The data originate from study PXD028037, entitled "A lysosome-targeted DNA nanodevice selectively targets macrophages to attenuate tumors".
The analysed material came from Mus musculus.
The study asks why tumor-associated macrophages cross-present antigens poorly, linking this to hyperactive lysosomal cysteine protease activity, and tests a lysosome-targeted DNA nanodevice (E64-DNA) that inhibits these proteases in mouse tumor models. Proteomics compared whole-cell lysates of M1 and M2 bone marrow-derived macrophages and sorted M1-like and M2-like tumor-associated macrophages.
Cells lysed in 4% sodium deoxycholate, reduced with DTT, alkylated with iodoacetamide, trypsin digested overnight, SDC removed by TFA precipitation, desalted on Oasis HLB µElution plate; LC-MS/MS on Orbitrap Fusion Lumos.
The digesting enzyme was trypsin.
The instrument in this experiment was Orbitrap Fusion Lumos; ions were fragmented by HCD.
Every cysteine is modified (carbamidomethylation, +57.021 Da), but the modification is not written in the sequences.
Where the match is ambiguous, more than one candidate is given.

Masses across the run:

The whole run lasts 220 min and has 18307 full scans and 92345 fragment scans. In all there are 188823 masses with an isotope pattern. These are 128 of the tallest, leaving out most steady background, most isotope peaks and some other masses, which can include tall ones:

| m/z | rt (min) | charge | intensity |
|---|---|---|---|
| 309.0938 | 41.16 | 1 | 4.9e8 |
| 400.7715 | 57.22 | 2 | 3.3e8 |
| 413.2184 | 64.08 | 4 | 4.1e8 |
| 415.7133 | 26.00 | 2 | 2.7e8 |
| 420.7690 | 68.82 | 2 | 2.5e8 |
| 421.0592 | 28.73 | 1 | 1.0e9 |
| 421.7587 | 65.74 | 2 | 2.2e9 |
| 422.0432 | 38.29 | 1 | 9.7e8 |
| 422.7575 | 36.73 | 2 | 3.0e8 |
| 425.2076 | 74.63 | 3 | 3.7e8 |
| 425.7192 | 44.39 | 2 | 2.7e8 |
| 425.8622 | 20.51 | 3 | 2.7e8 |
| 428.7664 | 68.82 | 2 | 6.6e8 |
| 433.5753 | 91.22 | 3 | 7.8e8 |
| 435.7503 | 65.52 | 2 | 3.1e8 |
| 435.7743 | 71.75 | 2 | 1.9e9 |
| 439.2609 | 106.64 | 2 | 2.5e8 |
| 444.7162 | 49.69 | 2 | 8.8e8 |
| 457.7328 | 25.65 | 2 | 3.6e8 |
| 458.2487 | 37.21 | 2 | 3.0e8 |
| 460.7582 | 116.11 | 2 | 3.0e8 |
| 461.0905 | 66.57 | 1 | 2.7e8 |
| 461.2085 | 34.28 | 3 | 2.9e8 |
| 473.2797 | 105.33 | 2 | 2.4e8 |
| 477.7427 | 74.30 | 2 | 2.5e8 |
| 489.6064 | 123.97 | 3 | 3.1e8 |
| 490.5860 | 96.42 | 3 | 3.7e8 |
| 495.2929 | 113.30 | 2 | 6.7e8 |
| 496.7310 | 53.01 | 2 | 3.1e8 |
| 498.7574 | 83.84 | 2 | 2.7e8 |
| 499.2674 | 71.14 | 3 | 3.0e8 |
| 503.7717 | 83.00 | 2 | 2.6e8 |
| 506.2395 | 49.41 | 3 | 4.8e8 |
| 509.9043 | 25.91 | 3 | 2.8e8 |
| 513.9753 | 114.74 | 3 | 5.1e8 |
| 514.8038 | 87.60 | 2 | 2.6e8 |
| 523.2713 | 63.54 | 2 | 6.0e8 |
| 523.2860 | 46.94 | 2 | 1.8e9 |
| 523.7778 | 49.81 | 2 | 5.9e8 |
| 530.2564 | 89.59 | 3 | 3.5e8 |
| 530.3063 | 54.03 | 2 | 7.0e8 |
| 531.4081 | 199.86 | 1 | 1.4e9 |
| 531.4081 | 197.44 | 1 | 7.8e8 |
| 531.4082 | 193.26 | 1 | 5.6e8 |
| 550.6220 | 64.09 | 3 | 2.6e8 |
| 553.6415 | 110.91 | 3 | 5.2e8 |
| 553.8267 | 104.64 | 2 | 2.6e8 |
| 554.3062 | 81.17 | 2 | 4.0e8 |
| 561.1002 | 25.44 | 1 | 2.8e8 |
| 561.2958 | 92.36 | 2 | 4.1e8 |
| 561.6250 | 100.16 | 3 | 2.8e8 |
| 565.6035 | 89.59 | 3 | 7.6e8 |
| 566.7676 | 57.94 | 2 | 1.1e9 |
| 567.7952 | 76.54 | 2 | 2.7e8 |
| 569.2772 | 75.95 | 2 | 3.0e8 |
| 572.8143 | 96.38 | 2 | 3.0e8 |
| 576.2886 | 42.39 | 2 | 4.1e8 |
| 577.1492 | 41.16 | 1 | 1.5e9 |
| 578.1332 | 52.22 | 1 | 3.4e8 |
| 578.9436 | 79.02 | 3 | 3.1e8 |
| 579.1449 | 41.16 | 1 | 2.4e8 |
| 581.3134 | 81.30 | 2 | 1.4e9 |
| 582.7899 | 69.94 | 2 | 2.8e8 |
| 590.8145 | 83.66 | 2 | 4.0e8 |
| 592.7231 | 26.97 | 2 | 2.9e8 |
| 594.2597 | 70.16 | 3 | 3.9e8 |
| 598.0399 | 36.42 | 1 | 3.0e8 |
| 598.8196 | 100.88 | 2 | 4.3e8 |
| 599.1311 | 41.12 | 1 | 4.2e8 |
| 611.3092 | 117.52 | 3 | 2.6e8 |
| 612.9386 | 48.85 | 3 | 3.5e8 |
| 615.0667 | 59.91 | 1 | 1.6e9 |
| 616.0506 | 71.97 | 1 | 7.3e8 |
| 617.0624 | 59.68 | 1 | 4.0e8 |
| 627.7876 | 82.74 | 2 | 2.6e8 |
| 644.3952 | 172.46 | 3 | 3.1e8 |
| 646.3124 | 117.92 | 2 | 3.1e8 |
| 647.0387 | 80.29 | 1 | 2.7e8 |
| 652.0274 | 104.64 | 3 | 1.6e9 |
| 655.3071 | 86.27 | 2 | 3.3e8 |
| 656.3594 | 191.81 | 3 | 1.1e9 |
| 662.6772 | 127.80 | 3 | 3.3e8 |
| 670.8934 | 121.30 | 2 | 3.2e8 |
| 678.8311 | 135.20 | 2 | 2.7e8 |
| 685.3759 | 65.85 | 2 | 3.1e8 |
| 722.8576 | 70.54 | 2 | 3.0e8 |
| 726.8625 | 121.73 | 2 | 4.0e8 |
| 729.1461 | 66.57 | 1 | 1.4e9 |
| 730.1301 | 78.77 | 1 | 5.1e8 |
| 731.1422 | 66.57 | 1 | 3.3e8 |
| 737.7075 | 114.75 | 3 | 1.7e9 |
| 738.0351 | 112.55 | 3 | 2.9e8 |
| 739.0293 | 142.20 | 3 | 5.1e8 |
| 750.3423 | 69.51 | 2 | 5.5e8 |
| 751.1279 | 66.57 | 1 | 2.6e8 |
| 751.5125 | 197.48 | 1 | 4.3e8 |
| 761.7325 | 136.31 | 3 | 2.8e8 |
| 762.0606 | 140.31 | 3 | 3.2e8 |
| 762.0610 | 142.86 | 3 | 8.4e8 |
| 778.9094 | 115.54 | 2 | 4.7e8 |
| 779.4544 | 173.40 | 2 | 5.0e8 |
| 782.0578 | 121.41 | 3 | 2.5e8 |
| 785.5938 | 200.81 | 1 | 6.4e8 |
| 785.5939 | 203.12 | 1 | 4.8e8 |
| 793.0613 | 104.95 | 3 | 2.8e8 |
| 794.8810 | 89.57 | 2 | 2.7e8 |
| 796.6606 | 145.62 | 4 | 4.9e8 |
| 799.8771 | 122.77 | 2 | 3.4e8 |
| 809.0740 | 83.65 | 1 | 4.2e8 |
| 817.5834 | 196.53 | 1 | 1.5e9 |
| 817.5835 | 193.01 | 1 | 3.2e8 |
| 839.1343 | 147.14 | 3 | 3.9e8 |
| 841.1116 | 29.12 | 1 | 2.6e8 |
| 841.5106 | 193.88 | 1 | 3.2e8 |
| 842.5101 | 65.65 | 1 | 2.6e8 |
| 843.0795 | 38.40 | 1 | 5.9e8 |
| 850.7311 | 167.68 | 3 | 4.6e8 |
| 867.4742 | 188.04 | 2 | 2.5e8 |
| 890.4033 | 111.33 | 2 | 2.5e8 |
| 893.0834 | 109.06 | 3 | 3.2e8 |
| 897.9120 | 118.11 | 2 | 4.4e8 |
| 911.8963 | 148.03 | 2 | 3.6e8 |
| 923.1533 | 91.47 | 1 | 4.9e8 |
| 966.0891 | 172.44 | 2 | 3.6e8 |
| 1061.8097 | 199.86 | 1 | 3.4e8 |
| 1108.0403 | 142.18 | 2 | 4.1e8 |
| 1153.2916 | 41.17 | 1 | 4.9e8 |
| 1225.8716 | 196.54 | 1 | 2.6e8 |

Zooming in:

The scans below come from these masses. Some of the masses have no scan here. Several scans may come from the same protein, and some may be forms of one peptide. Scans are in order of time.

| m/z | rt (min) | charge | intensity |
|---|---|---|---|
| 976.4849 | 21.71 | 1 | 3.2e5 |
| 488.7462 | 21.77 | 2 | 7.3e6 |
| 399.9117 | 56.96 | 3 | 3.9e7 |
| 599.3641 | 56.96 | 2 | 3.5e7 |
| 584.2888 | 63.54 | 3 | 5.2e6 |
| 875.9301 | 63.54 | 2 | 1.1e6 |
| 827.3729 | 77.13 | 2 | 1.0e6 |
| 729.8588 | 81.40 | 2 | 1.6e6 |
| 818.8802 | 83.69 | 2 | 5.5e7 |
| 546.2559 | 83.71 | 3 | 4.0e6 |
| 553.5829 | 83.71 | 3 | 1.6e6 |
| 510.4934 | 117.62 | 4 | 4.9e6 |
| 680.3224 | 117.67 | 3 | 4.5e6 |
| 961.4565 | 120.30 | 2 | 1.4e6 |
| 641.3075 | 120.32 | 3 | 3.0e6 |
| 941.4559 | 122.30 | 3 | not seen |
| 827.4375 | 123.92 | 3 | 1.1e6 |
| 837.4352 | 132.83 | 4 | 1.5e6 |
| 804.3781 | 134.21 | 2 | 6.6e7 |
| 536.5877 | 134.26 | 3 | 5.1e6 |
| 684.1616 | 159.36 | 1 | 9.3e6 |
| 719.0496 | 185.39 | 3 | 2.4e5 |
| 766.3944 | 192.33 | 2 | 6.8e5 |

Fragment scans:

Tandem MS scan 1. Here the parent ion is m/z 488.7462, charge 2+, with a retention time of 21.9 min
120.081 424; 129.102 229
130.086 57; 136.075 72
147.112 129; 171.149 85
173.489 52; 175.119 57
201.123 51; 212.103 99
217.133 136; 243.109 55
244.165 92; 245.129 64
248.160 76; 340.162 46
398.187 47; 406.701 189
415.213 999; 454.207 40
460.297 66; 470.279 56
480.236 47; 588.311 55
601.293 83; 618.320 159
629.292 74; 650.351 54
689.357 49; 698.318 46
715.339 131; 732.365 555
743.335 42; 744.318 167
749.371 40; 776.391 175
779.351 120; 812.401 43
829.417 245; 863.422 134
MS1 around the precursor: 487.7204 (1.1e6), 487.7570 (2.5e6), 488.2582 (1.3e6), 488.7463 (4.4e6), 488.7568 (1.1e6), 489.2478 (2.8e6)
Peak annotations: 147.112 = y1 | 248.160 = y2 | 618.320 = y5 | 732.365 = y6 | 829.417 = y7 | 415.213 = y7++ | 245.129 = b2 | 129.102 = y1-H2O | 130.086 = y1-NH3 | 601.293 = y5-NH3 | 715.339 = y6-NH3 | 406.701 = y7-NH3++ | 217.133 = a2 | 480.236 = precursor-NH3++ | 212.103 = PN internal | 243.109 = NQ internal | 340.162 = PNQ internal | 454.207 = PNQN internal | 120.081 = immonium F
Proposed peptides:
* FPNQNQTK - 99%

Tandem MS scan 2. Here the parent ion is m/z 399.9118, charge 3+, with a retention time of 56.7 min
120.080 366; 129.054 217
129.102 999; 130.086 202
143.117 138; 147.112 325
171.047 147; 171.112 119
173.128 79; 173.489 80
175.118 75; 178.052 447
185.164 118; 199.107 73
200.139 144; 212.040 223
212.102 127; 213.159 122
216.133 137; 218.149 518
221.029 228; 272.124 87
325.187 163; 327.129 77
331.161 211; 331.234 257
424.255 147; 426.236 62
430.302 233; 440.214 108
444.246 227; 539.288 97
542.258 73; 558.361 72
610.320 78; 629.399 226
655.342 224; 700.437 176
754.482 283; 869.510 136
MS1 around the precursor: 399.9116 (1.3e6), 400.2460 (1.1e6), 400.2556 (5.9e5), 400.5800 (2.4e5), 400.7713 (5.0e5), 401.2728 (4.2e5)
Peak annotations: 147.112 = y1 | 218.149 = y2 | 331.234 = y3 | 430.302 = y4 | 754.482 = y7 | 869.510 = y8 | 444.246 = b4 | 655.342 = b6 | 129.102 = y1-H2O | 130.086 = y1-NH3 | 200.139 = y2-H2O | 426.236 = b4-H2O | 173.128 = a2 | 325.187 = PNI internal | 327.129 = DPN internal | 331.161 = SKD internal | 424.255 = PNIV internal | 440.214 = DPNI internal
Proposed peptides:
* LSKDPNIVIAK - 99%

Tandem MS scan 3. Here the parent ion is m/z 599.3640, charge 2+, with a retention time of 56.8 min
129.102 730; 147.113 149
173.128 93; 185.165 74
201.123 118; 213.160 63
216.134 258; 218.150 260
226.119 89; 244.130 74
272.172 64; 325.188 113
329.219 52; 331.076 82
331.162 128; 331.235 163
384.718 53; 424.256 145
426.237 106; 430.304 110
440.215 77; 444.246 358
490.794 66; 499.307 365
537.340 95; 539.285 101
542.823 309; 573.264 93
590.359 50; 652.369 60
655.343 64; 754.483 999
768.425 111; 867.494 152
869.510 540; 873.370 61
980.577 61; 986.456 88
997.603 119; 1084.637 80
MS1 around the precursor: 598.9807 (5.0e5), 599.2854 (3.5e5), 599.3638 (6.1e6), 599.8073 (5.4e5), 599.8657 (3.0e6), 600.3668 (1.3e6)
Same neutral mass as scan 2, at another charge and at about the same time. The peaks in common include scan 2's b4, b6, y1, y2, y3, y4, y7 and y8.
Peak annotations: 147.113 = y1 | 218.150 = y2 | 331.235 = y3 | 430.304 = y4 | 754.483 = y7 | 869.510 = y8 | 997.603 = y9 | 499.307 = y9++ | 1084.637 = y10 | 542.823 = y10++ | 201.123 = b2 | 329.219 = b3 | 444.246 = b4 | 655.343 = b6 | 768.425 = b7 | 384.718 = b7++ | 867.494 = b8 | 980.577 = b9 | 490.794 = b9++ | 129.102 = y1-H2O | 426.237 = b4-H2O | 173.128 = a2 | 590.359 = precursor-H2O++ | 185.165 = IV-CO internal | 213.160 = IV internal | 216.134 = SK internal | 244.130 = KD internal | 325.188 = PNI internal | 331.162 = SKD internal | 424.256 = PNIV internal | 440.215 = DPNI internal | 537.340 = PNIVI internal
Proposed peptides:
* LSKDPNIVIAK - 99%

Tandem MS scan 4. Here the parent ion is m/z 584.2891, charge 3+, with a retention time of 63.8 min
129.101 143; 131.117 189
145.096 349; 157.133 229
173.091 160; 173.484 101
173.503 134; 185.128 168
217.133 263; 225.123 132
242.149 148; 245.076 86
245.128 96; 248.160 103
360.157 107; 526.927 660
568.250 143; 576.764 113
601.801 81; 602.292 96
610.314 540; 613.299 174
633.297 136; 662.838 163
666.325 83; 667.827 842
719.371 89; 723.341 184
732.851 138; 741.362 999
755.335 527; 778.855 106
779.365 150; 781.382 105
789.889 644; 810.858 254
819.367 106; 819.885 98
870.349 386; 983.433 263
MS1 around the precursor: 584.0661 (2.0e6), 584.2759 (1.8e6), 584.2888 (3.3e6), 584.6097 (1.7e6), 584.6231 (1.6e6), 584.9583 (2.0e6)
Peak annotations: 248.160 = y2 | 610.314 = y10++ | 667.827 = y11++ | 741.362 = y12++ | 789.889 = y13++ | 526.927 = y13+++ | 173.091 = b2 | 129.101 = y1-H2O | 601.801 = y10-NH3++ | 732.851 = y12-NH3++ | 781.382 = y13-NH3++ | 145.096 = a2 | 242.149 = a3 | 217.133 = PF-CO internal | 245.128 = PF internal | 360.157 = PFD internal
Proposed peptides:
* TAPFDSRFPNQNQTK - 90%

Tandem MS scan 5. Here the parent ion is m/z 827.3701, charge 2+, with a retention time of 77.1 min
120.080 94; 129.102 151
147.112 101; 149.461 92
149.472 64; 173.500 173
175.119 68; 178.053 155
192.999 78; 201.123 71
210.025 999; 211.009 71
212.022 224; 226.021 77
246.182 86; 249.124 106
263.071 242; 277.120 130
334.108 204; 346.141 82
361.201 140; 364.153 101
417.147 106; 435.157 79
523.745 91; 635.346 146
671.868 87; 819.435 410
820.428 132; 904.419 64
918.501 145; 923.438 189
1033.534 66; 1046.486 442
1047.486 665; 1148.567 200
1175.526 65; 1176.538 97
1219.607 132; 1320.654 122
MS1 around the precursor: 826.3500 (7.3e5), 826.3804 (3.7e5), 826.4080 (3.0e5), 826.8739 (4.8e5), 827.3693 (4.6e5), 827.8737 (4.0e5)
Peak annotations: 147.112 = y1 | 246.182 = y2 | 635.346 = y5 | 819.435 = y7 | 918.501 = y8 | 1033.534 = y9 | 1148.567 = y10 | 1219.607 = y11 | 1320.654 = y12 | 263.071 = b2 | 334.108 = b3 | 435.157 = b4 | 129.102 = y1-H2O | 417.147 = b4-H2O
Proposed peptides:
* M(ox)DATAN(deam)DVPSPYEVK - 99%

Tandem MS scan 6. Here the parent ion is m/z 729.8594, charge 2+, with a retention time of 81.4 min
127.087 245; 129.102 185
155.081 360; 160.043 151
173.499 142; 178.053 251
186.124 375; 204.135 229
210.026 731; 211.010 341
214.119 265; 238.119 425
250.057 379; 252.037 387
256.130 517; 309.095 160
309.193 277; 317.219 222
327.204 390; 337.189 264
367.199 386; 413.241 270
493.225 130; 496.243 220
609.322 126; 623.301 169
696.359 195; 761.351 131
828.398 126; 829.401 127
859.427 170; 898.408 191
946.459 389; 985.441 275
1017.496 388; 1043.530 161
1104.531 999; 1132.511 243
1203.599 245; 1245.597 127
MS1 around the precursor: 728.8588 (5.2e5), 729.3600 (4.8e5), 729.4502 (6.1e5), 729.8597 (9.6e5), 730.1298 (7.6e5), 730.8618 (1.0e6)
Peak annotations: 204.135 = y2 | 367.199 = y3 | 496.243 = y4 | 609.322 = y5 | 696.359 = y6 | 859.427 = y7 | 946.459 = y8 | 1017.496 = y9 | 1104.531 = y10 | 1203.599 = y11 | 155.081 = b2 | 256.130 = b3 | 129.102 = y1-H2O | 186.124 = y2-H2O | 238.119 = b3-H2O | 337.189 = b4-H2O | 127.087 = a2
Proposed peptides:
* GPTVSASYSLEYGK - 99%

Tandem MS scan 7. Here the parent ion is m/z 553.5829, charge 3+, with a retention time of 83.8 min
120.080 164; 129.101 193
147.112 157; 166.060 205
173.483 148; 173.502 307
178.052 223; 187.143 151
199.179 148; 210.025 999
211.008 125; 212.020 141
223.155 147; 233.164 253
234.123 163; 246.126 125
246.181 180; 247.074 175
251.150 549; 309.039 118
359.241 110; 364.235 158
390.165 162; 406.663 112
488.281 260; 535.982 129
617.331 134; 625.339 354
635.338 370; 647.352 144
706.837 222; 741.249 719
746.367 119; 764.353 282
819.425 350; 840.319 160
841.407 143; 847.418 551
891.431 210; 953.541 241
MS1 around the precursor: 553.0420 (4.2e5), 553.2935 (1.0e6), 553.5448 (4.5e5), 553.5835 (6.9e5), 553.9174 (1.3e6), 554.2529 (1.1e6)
Relative to scan 5, the neutral mass is about 5.00 Da heavier. The peaks in common include scan 5's y1, y2, y5 and y7.
Peak annotations: 147.112 = y1 | 246.181 = y2 | 635.338 = y5 | 819.425 = y7 | 706.837 = y13++ | 764.353 = y14++ | 247.074 = b2 | 741.249 = b7 | 840.319 = b8 | 129.101 = y1-H2O | 617.331 = y5-H2O | 390.165 = PYE internal
Proposed peptides:
* MDATANDVPSPYEVK and a sodium ion in place of a proton (+21.982 Da), position not fixed by the fragments - 90%

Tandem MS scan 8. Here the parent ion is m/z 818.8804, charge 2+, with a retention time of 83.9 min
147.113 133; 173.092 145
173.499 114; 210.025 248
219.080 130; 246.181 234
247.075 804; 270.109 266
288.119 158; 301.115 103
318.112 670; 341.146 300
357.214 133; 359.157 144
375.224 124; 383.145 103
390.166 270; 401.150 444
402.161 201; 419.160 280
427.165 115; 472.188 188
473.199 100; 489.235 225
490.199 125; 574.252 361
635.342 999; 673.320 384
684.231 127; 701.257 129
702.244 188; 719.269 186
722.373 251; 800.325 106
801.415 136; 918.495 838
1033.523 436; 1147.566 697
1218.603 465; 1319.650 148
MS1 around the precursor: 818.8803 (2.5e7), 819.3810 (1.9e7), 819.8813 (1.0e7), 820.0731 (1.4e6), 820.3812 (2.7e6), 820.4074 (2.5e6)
Against scan 7, the neutral mass is about 21.98 Da lighter. Shared peaks include that scan's b2, y1, y2 and y5. Shifted by that mass: scan 7's b7 to 719.269.
Peak annotations: 147.113 = y1 | 246.181 = y2 | 375.224 = y3 | 635.342 = y5 | 722.373 = y6 | 918.495 = y8 | 1033.523 = y9 | 1147.566 = y10 | 1218.603 = y11 | 1319.650 = y12 | 247.075 = b2 | 318.112 = b3 | 419.160 = b4 | 490.199 = b5 | 719.269 = b7 | 357.214 = y3-H2O | 801.415 = y7-H2O | 401.150 = b4-H2O | 472.188 = b5-H2O | 701.257 = b7-H2O | 702.244 = b7-NH3 | 800.325 = b8-H2O | 219.080 = a2 | 173.092 = AT internal | 270.109 = DAT-H2O internal | 288.119 = DAT internal | 301.115 = AND internal | 359.157 = DATA internal | 390.166 = PYE internal | 402.161 = TAND internal | 489.235 = PYEV internal | 574.252 = PSPYE internal | 673.320 = PSPYEV internal
Proposed peptides:
* MDATANDVPSPYEVK - 99%

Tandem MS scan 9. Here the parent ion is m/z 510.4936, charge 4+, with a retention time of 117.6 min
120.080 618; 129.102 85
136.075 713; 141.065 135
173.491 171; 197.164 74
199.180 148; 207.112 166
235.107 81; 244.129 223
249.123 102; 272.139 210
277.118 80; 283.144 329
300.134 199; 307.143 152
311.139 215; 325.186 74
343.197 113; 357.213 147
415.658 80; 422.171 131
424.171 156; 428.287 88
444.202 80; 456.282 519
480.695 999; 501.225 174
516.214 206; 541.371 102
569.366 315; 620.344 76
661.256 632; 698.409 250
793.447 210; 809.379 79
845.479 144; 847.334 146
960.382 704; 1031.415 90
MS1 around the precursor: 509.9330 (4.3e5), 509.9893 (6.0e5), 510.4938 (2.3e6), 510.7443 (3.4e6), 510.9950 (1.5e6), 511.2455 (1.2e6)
Peak annotations: 307.143 = y2 | 444.202 = y3 | 501.225 = y4 | 661.256 = y5 | 847.334 = y6 | 424.171 = y6++ | 960.382 = y7 | 480.695 = y7++ | 1031.415 = y8 | 516.214 = y8++ | 244.129 = b2 | 343.197 = b3 | 456.282 = b4 | 569.366 = b5 | 698.409 = b6 | 845.479 = b7 | 129.102 = y1-H2O | 415.658 = y6-NH3++ | 325.186 = b3-H2O | 428.287 = a4 | 541.371 = a5 | 207.112 = YA-CO internal | 235.107 = YA internal | 249.123 = EF-CO internal | 272.139 = P(ox)W-CO internal | 277.118 = EF internal | 283.144 = FY-CO internal | 300.134 = P(ox)W internal | 311.139 = FY internal | 120.080 = immonium F | 136.075 = immonium Y
Proposed peptides:
* KDVLIEFYAP(ox)WCGHCK - 90%

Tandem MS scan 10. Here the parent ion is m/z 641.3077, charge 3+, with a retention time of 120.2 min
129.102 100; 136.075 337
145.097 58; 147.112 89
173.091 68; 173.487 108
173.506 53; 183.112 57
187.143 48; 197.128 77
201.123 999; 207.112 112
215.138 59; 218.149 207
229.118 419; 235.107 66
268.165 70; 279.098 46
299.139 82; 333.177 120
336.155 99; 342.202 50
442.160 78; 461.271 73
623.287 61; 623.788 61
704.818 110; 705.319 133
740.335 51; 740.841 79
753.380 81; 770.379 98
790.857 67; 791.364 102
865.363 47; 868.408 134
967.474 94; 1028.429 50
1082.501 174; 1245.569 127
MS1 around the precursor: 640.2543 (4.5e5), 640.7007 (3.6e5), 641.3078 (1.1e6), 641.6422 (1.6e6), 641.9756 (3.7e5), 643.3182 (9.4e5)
Peak annotations: 147.112 = y1 | 218.149 = y2 | 333.177 = y3 | 461.271 = y4 | 753.380 = y6 | 868.408 = y7 | 967.474 = y8 | 1082.501 = y9 | 1245.569 = y10 | 623.287 = y10++ | 704.818 = y11++ | 740.335 = y12++ | 790.857 = y13++ | 229.118 = b2 | 342.202 = b3 | 129.102 = y1-H2O | 201.123 = a2 | 145.097 = TA-CO internal | 173.091 = TA internal | 187.143 = LT-CO internal | 197.128 = LT-H2O internal | 207.112 = AY-CO internal | 215.138 = LT internal | 235.107 = AY internal | 279.098 = YD internal | 336.155 = TAY internal | 442.160 = YYD internal | 136.075 = immonium Y | 623.788 = y10++ 13C | 705.319 = y11++ 13C | 740.841 = y12++ 13C | 791.364 = y13++ 13C
Proposed peptides:
* DLLTAYYDVDYEKN(deam)AK - 99%

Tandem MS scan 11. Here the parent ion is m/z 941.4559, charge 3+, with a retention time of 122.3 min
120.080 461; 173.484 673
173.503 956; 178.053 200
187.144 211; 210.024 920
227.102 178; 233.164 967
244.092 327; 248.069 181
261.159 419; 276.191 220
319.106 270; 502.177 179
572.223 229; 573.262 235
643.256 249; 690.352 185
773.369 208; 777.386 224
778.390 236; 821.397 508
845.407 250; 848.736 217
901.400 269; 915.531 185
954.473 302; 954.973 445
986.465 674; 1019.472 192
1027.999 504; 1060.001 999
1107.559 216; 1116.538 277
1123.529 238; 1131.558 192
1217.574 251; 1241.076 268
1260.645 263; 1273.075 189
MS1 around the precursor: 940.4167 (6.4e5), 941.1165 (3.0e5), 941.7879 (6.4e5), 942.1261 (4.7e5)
Peak annotations: 915.531 = y8 | 1260.645 = y11 | 821.397 = y14++ | 901.400 = y15++ | 986.465 = y17++ | 1060.001 = y18++ | 1116.538 = y19++ | 1217.574 = y21++ | 261.159 = b2 | 1027.999 = y18-CH4SO++ | 1273.075 = y22-NH3++ | 573.262 = b5-H2O | 233.164 = a2 | 244.092 = QD internal | 120.080 = immonium F
Proposed peptides:
* FIQDSIFGLCPHM(ox)TEDNKDLIQGK - 90%

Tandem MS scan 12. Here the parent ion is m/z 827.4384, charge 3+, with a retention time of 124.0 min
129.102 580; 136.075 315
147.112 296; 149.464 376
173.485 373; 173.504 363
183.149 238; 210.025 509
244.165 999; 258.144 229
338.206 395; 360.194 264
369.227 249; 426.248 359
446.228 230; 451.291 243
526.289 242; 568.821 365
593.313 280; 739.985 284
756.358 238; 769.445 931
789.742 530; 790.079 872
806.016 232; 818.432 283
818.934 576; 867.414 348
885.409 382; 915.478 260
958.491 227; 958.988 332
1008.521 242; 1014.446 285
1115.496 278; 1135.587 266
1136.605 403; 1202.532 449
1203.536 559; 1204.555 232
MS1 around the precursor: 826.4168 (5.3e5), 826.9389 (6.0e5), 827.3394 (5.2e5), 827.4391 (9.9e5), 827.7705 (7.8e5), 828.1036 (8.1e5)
Peak annotations: 147.112 = y1 | 958.491 = y17++ | 1135.587 = y21++ | 789.742 = y22+++ | 129.102 = y1-H2O | 258.144 = y2-NH3 | 183.149 = a2 | 136.075 = immonium Y | 790.079 = y22+++ 13C | 958.988 = y17++ 13C
Proposed peptides:
* LPGPTVSASYSLEYGKAELEIQK - 60%
* something unlisted - 40%

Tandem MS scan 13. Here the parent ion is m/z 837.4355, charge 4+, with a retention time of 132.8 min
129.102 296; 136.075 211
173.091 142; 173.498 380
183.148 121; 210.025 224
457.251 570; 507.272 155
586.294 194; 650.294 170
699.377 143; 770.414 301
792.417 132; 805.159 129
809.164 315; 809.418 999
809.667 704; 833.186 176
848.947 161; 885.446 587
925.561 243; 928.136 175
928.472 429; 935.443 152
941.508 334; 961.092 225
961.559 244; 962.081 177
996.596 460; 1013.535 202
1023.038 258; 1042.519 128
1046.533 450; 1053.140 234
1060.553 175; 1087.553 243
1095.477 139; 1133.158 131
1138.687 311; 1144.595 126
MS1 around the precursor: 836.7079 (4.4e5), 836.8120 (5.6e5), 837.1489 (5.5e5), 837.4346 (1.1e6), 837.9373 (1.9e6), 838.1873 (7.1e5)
Peak annotations: 457.251 = y4 | 586.294 = y5 | 699.377 = y6 | 770.414 = y7 | 885.446 = y8 | 1013.535 = y9 | 507.272 = y9++ | 848.947 = y15++ | 941.508 = y17++ | 1023.038 = y18++ | 1087.553 = y19++ | 928.136 = y25+++ | 809.164 = y30++++ | 792.417 = b9-H2O | 1042.519 = b11-H2O | 183.148 = a2 | 833.186 = precursor-NH3++++ | 136.075 = immonium Y | 809.418 = y30++++ 13C | 809.667 = y30++++ 13C2 | 928.472 = y25+++ 13C
Proposed peptides:
* LPGPTVSASYSLEYGKAELEIQKDALEPGQR - 90%

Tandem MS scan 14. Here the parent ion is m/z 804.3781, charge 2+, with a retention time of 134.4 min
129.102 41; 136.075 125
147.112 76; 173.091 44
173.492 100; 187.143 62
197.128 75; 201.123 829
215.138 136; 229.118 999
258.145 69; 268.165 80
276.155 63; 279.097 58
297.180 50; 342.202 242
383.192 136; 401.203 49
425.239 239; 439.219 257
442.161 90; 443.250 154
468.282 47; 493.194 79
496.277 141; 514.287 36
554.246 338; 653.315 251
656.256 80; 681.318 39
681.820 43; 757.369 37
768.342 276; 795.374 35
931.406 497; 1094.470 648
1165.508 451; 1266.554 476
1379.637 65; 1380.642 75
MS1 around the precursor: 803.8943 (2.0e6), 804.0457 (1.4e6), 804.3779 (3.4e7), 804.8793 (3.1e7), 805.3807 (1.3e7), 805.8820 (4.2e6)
Compared with scan 10, the neutral mass is about 314.16 Da lighter. Recurring here: that scan's b2, b3 and y1. Moved by the same mass: that scan's y6 to 439.219 (y3 here), y7 to 554.246 (y4 here), y8 to 653.315 (y5 here), y9 to 768.342 (y6 here), y10 to 931.406 (y7 here).
Peak annotations: 147.112 = y1 | 276.155 = y2 | 439.219 = y3 | 554.246 = y4 | 653.315 = y5 | 768.342 = y6 | 931.406 = y7 | 1094.470 = y8 | 1165.508 = y9 | 1266.554 = y10 | 1379.637 = y11 | 229.118 = b2 | 342.202 = b3 | 443.250 = b4 | 514.287 = b5 | 129.102 = y1-H2O | 258.145 = y2-H2O | 681.318 = y11-H2O++ | 425.239 = b4-H2O | 496.277 = b5-H2O | 201.123 = a2 | 795.374 = precursor-H2O++ | 173.091 = TA internal | 187.143 = LT-CO internal | 197.128 = LT-H2O internal | 215.138 = LT internal | 279.097 = YD internal | 442.161 = YYD internal | 493.194 = YDVD internal | 136.075 = immonium Y | 681.820 = y11-H2O++ 13C | 1380.642 = y11 13C
Proposed peptides:
* DLLTAYYDVDYEK - 99%

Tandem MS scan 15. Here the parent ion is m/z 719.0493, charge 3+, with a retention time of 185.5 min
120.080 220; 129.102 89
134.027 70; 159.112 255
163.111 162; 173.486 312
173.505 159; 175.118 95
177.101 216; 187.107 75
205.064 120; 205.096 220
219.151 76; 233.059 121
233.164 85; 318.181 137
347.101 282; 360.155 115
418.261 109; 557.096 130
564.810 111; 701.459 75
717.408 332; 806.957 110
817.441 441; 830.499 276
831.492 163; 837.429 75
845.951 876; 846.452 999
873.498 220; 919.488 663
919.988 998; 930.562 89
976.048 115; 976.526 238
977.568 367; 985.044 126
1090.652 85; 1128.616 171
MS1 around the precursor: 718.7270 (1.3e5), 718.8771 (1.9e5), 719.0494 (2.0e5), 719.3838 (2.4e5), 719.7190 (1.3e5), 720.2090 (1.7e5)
Peak annotations: 175.118 = y1 | 717.408 = y6 | 873.498 = y8 | 817.441 = y15++ | 845.951 = y16++ | 919.488 = y17++ | 205.096 = b2 | 318.181 = b3 | 837.429 = y16-NH3++ | 177.101 = a2 | 120.080 = immonium F | 846.452 = y16++ 13C | 919.988 = y17++ 13C
Proposed peptides:
* GFLFGPSLAQELGVGCVLIR, carrying a sodium ion in place of a proton (+21.982 Da) at an undetermined site - 40%
* something unlisted - 60%

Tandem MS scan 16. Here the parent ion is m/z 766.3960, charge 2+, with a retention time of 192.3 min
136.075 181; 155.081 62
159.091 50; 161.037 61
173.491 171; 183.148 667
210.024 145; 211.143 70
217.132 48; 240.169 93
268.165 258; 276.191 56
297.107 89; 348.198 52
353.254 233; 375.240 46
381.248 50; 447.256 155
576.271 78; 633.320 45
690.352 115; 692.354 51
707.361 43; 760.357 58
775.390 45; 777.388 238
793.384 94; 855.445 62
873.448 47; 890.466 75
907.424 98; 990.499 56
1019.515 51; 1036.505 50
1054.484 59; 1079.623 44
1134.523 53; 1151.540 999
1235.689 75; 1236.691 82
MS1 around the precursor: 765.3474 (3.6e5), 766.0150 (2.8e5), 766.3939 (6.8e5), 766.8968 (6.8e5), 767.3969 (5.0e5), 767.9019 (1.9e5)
Peak annotations: nothing assigned
Proposed peptides: no reliable match

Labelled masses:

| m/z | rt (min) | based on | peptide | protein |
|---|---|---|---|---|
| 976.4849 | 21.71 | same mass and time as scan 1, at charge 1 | FPNQNQTK | Cox6b1 |
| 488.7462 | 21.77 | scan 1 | FPNQNQTK | Cox6b1 |
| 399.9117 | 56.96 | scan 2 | LSKDPNIVIAK | Pdia3 |
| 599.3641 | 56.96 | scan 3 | LSKDPNIVIAK | Pdia3 |
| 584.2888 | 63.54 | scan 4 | TAPFDSRFPNQNQTK | Cox6b1 |
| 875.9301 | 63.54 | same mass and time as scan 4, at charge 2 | TAPFDSRFPNQNQTK | Cox6b1 |
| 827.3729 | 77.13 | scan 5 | M(ox)DATAN(deam)DVPSPYEVK | Pdia3 |
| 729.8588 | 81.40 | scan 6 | GPTVSASYSLEYGK | Aprt |
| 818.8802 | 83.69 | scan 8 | MDATANDVPSPYEVK | Pdia3 |
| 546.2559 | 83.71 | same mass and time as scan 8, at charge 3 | MDATANDVPSPYEVK | Pdia3 |
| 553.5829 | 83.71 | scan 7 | MDATANDVPSPYEVK, carrying a sodium ion in place of a proton (+21.982 Da) at an undetermined site | Pdia3 |
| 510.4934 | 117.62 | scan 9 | KDVLIEFYAP(ox)WCGHCK | Pdia3 (or a close relative) |
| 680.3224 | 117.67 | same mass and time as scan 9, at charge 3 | KDVLIEFYAP(ox)WCGHCK | Pdia3 (or a close relative) |
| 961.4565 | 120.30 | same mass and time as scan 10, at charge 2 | DLLTAYYDVDYEKN(deam)AK | Pdia3 |
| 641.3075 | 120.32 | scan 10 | DLLTAYYDVDYEKN(deam)AK | Pdia3 |
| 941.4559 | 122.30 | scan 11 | FIQDSIFGLCPHM(ox)TEDNKDLIQGK | Pdia3 |
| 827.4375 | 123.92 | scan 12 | LPGPTVSASYSLEYGKAELEIQK (uncertain) | Aprt, if the peptide is right |
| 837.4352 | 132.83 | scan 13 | LPGPTVSASYSLEYGKAELEIQKDALEPGQR | Aprt |
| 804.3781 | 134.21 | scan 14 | DLLTAYYDVDYEK | Pdia3 |
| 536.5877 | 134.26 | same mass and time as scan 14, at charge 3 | DLLTAYYDVDYEK | Pdia3 |
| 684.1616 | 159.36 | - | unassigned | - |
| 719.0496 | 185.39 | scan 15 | GFLFGPSLAQELGVGCVLIR and a sodium ion in place of a proton (+21.982 Da), position not fixed by the fragments (only a guess) | Aprt, if the peptide is right |
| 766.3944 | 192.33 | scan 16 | unassigned | - |

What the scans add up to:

- Scans 1 and 4: 2 peptides of Cytochrome c oxidase subunit 6B1 (Cox6b1, P56391). These scans cover residues 14-28 of its 86 residues.
- Scans 2, 3, 5, 7, 8, 9, 10, 11 and 14: 6 peptides of Protein disulfide-isomerase A3 (Pdia3, P27773). These scans cover residues 235-274, 395-410 and 423-448 of its 505 residues. 1 of the peptides could also come from a close relative.
- Scans 6 and 13: 2 peptides of Adenine phosphoribosyltransferase (Aprt, P08030). These scans cover residues 92-122 of its 180 residues. Scans 12 and 15 may belong here too.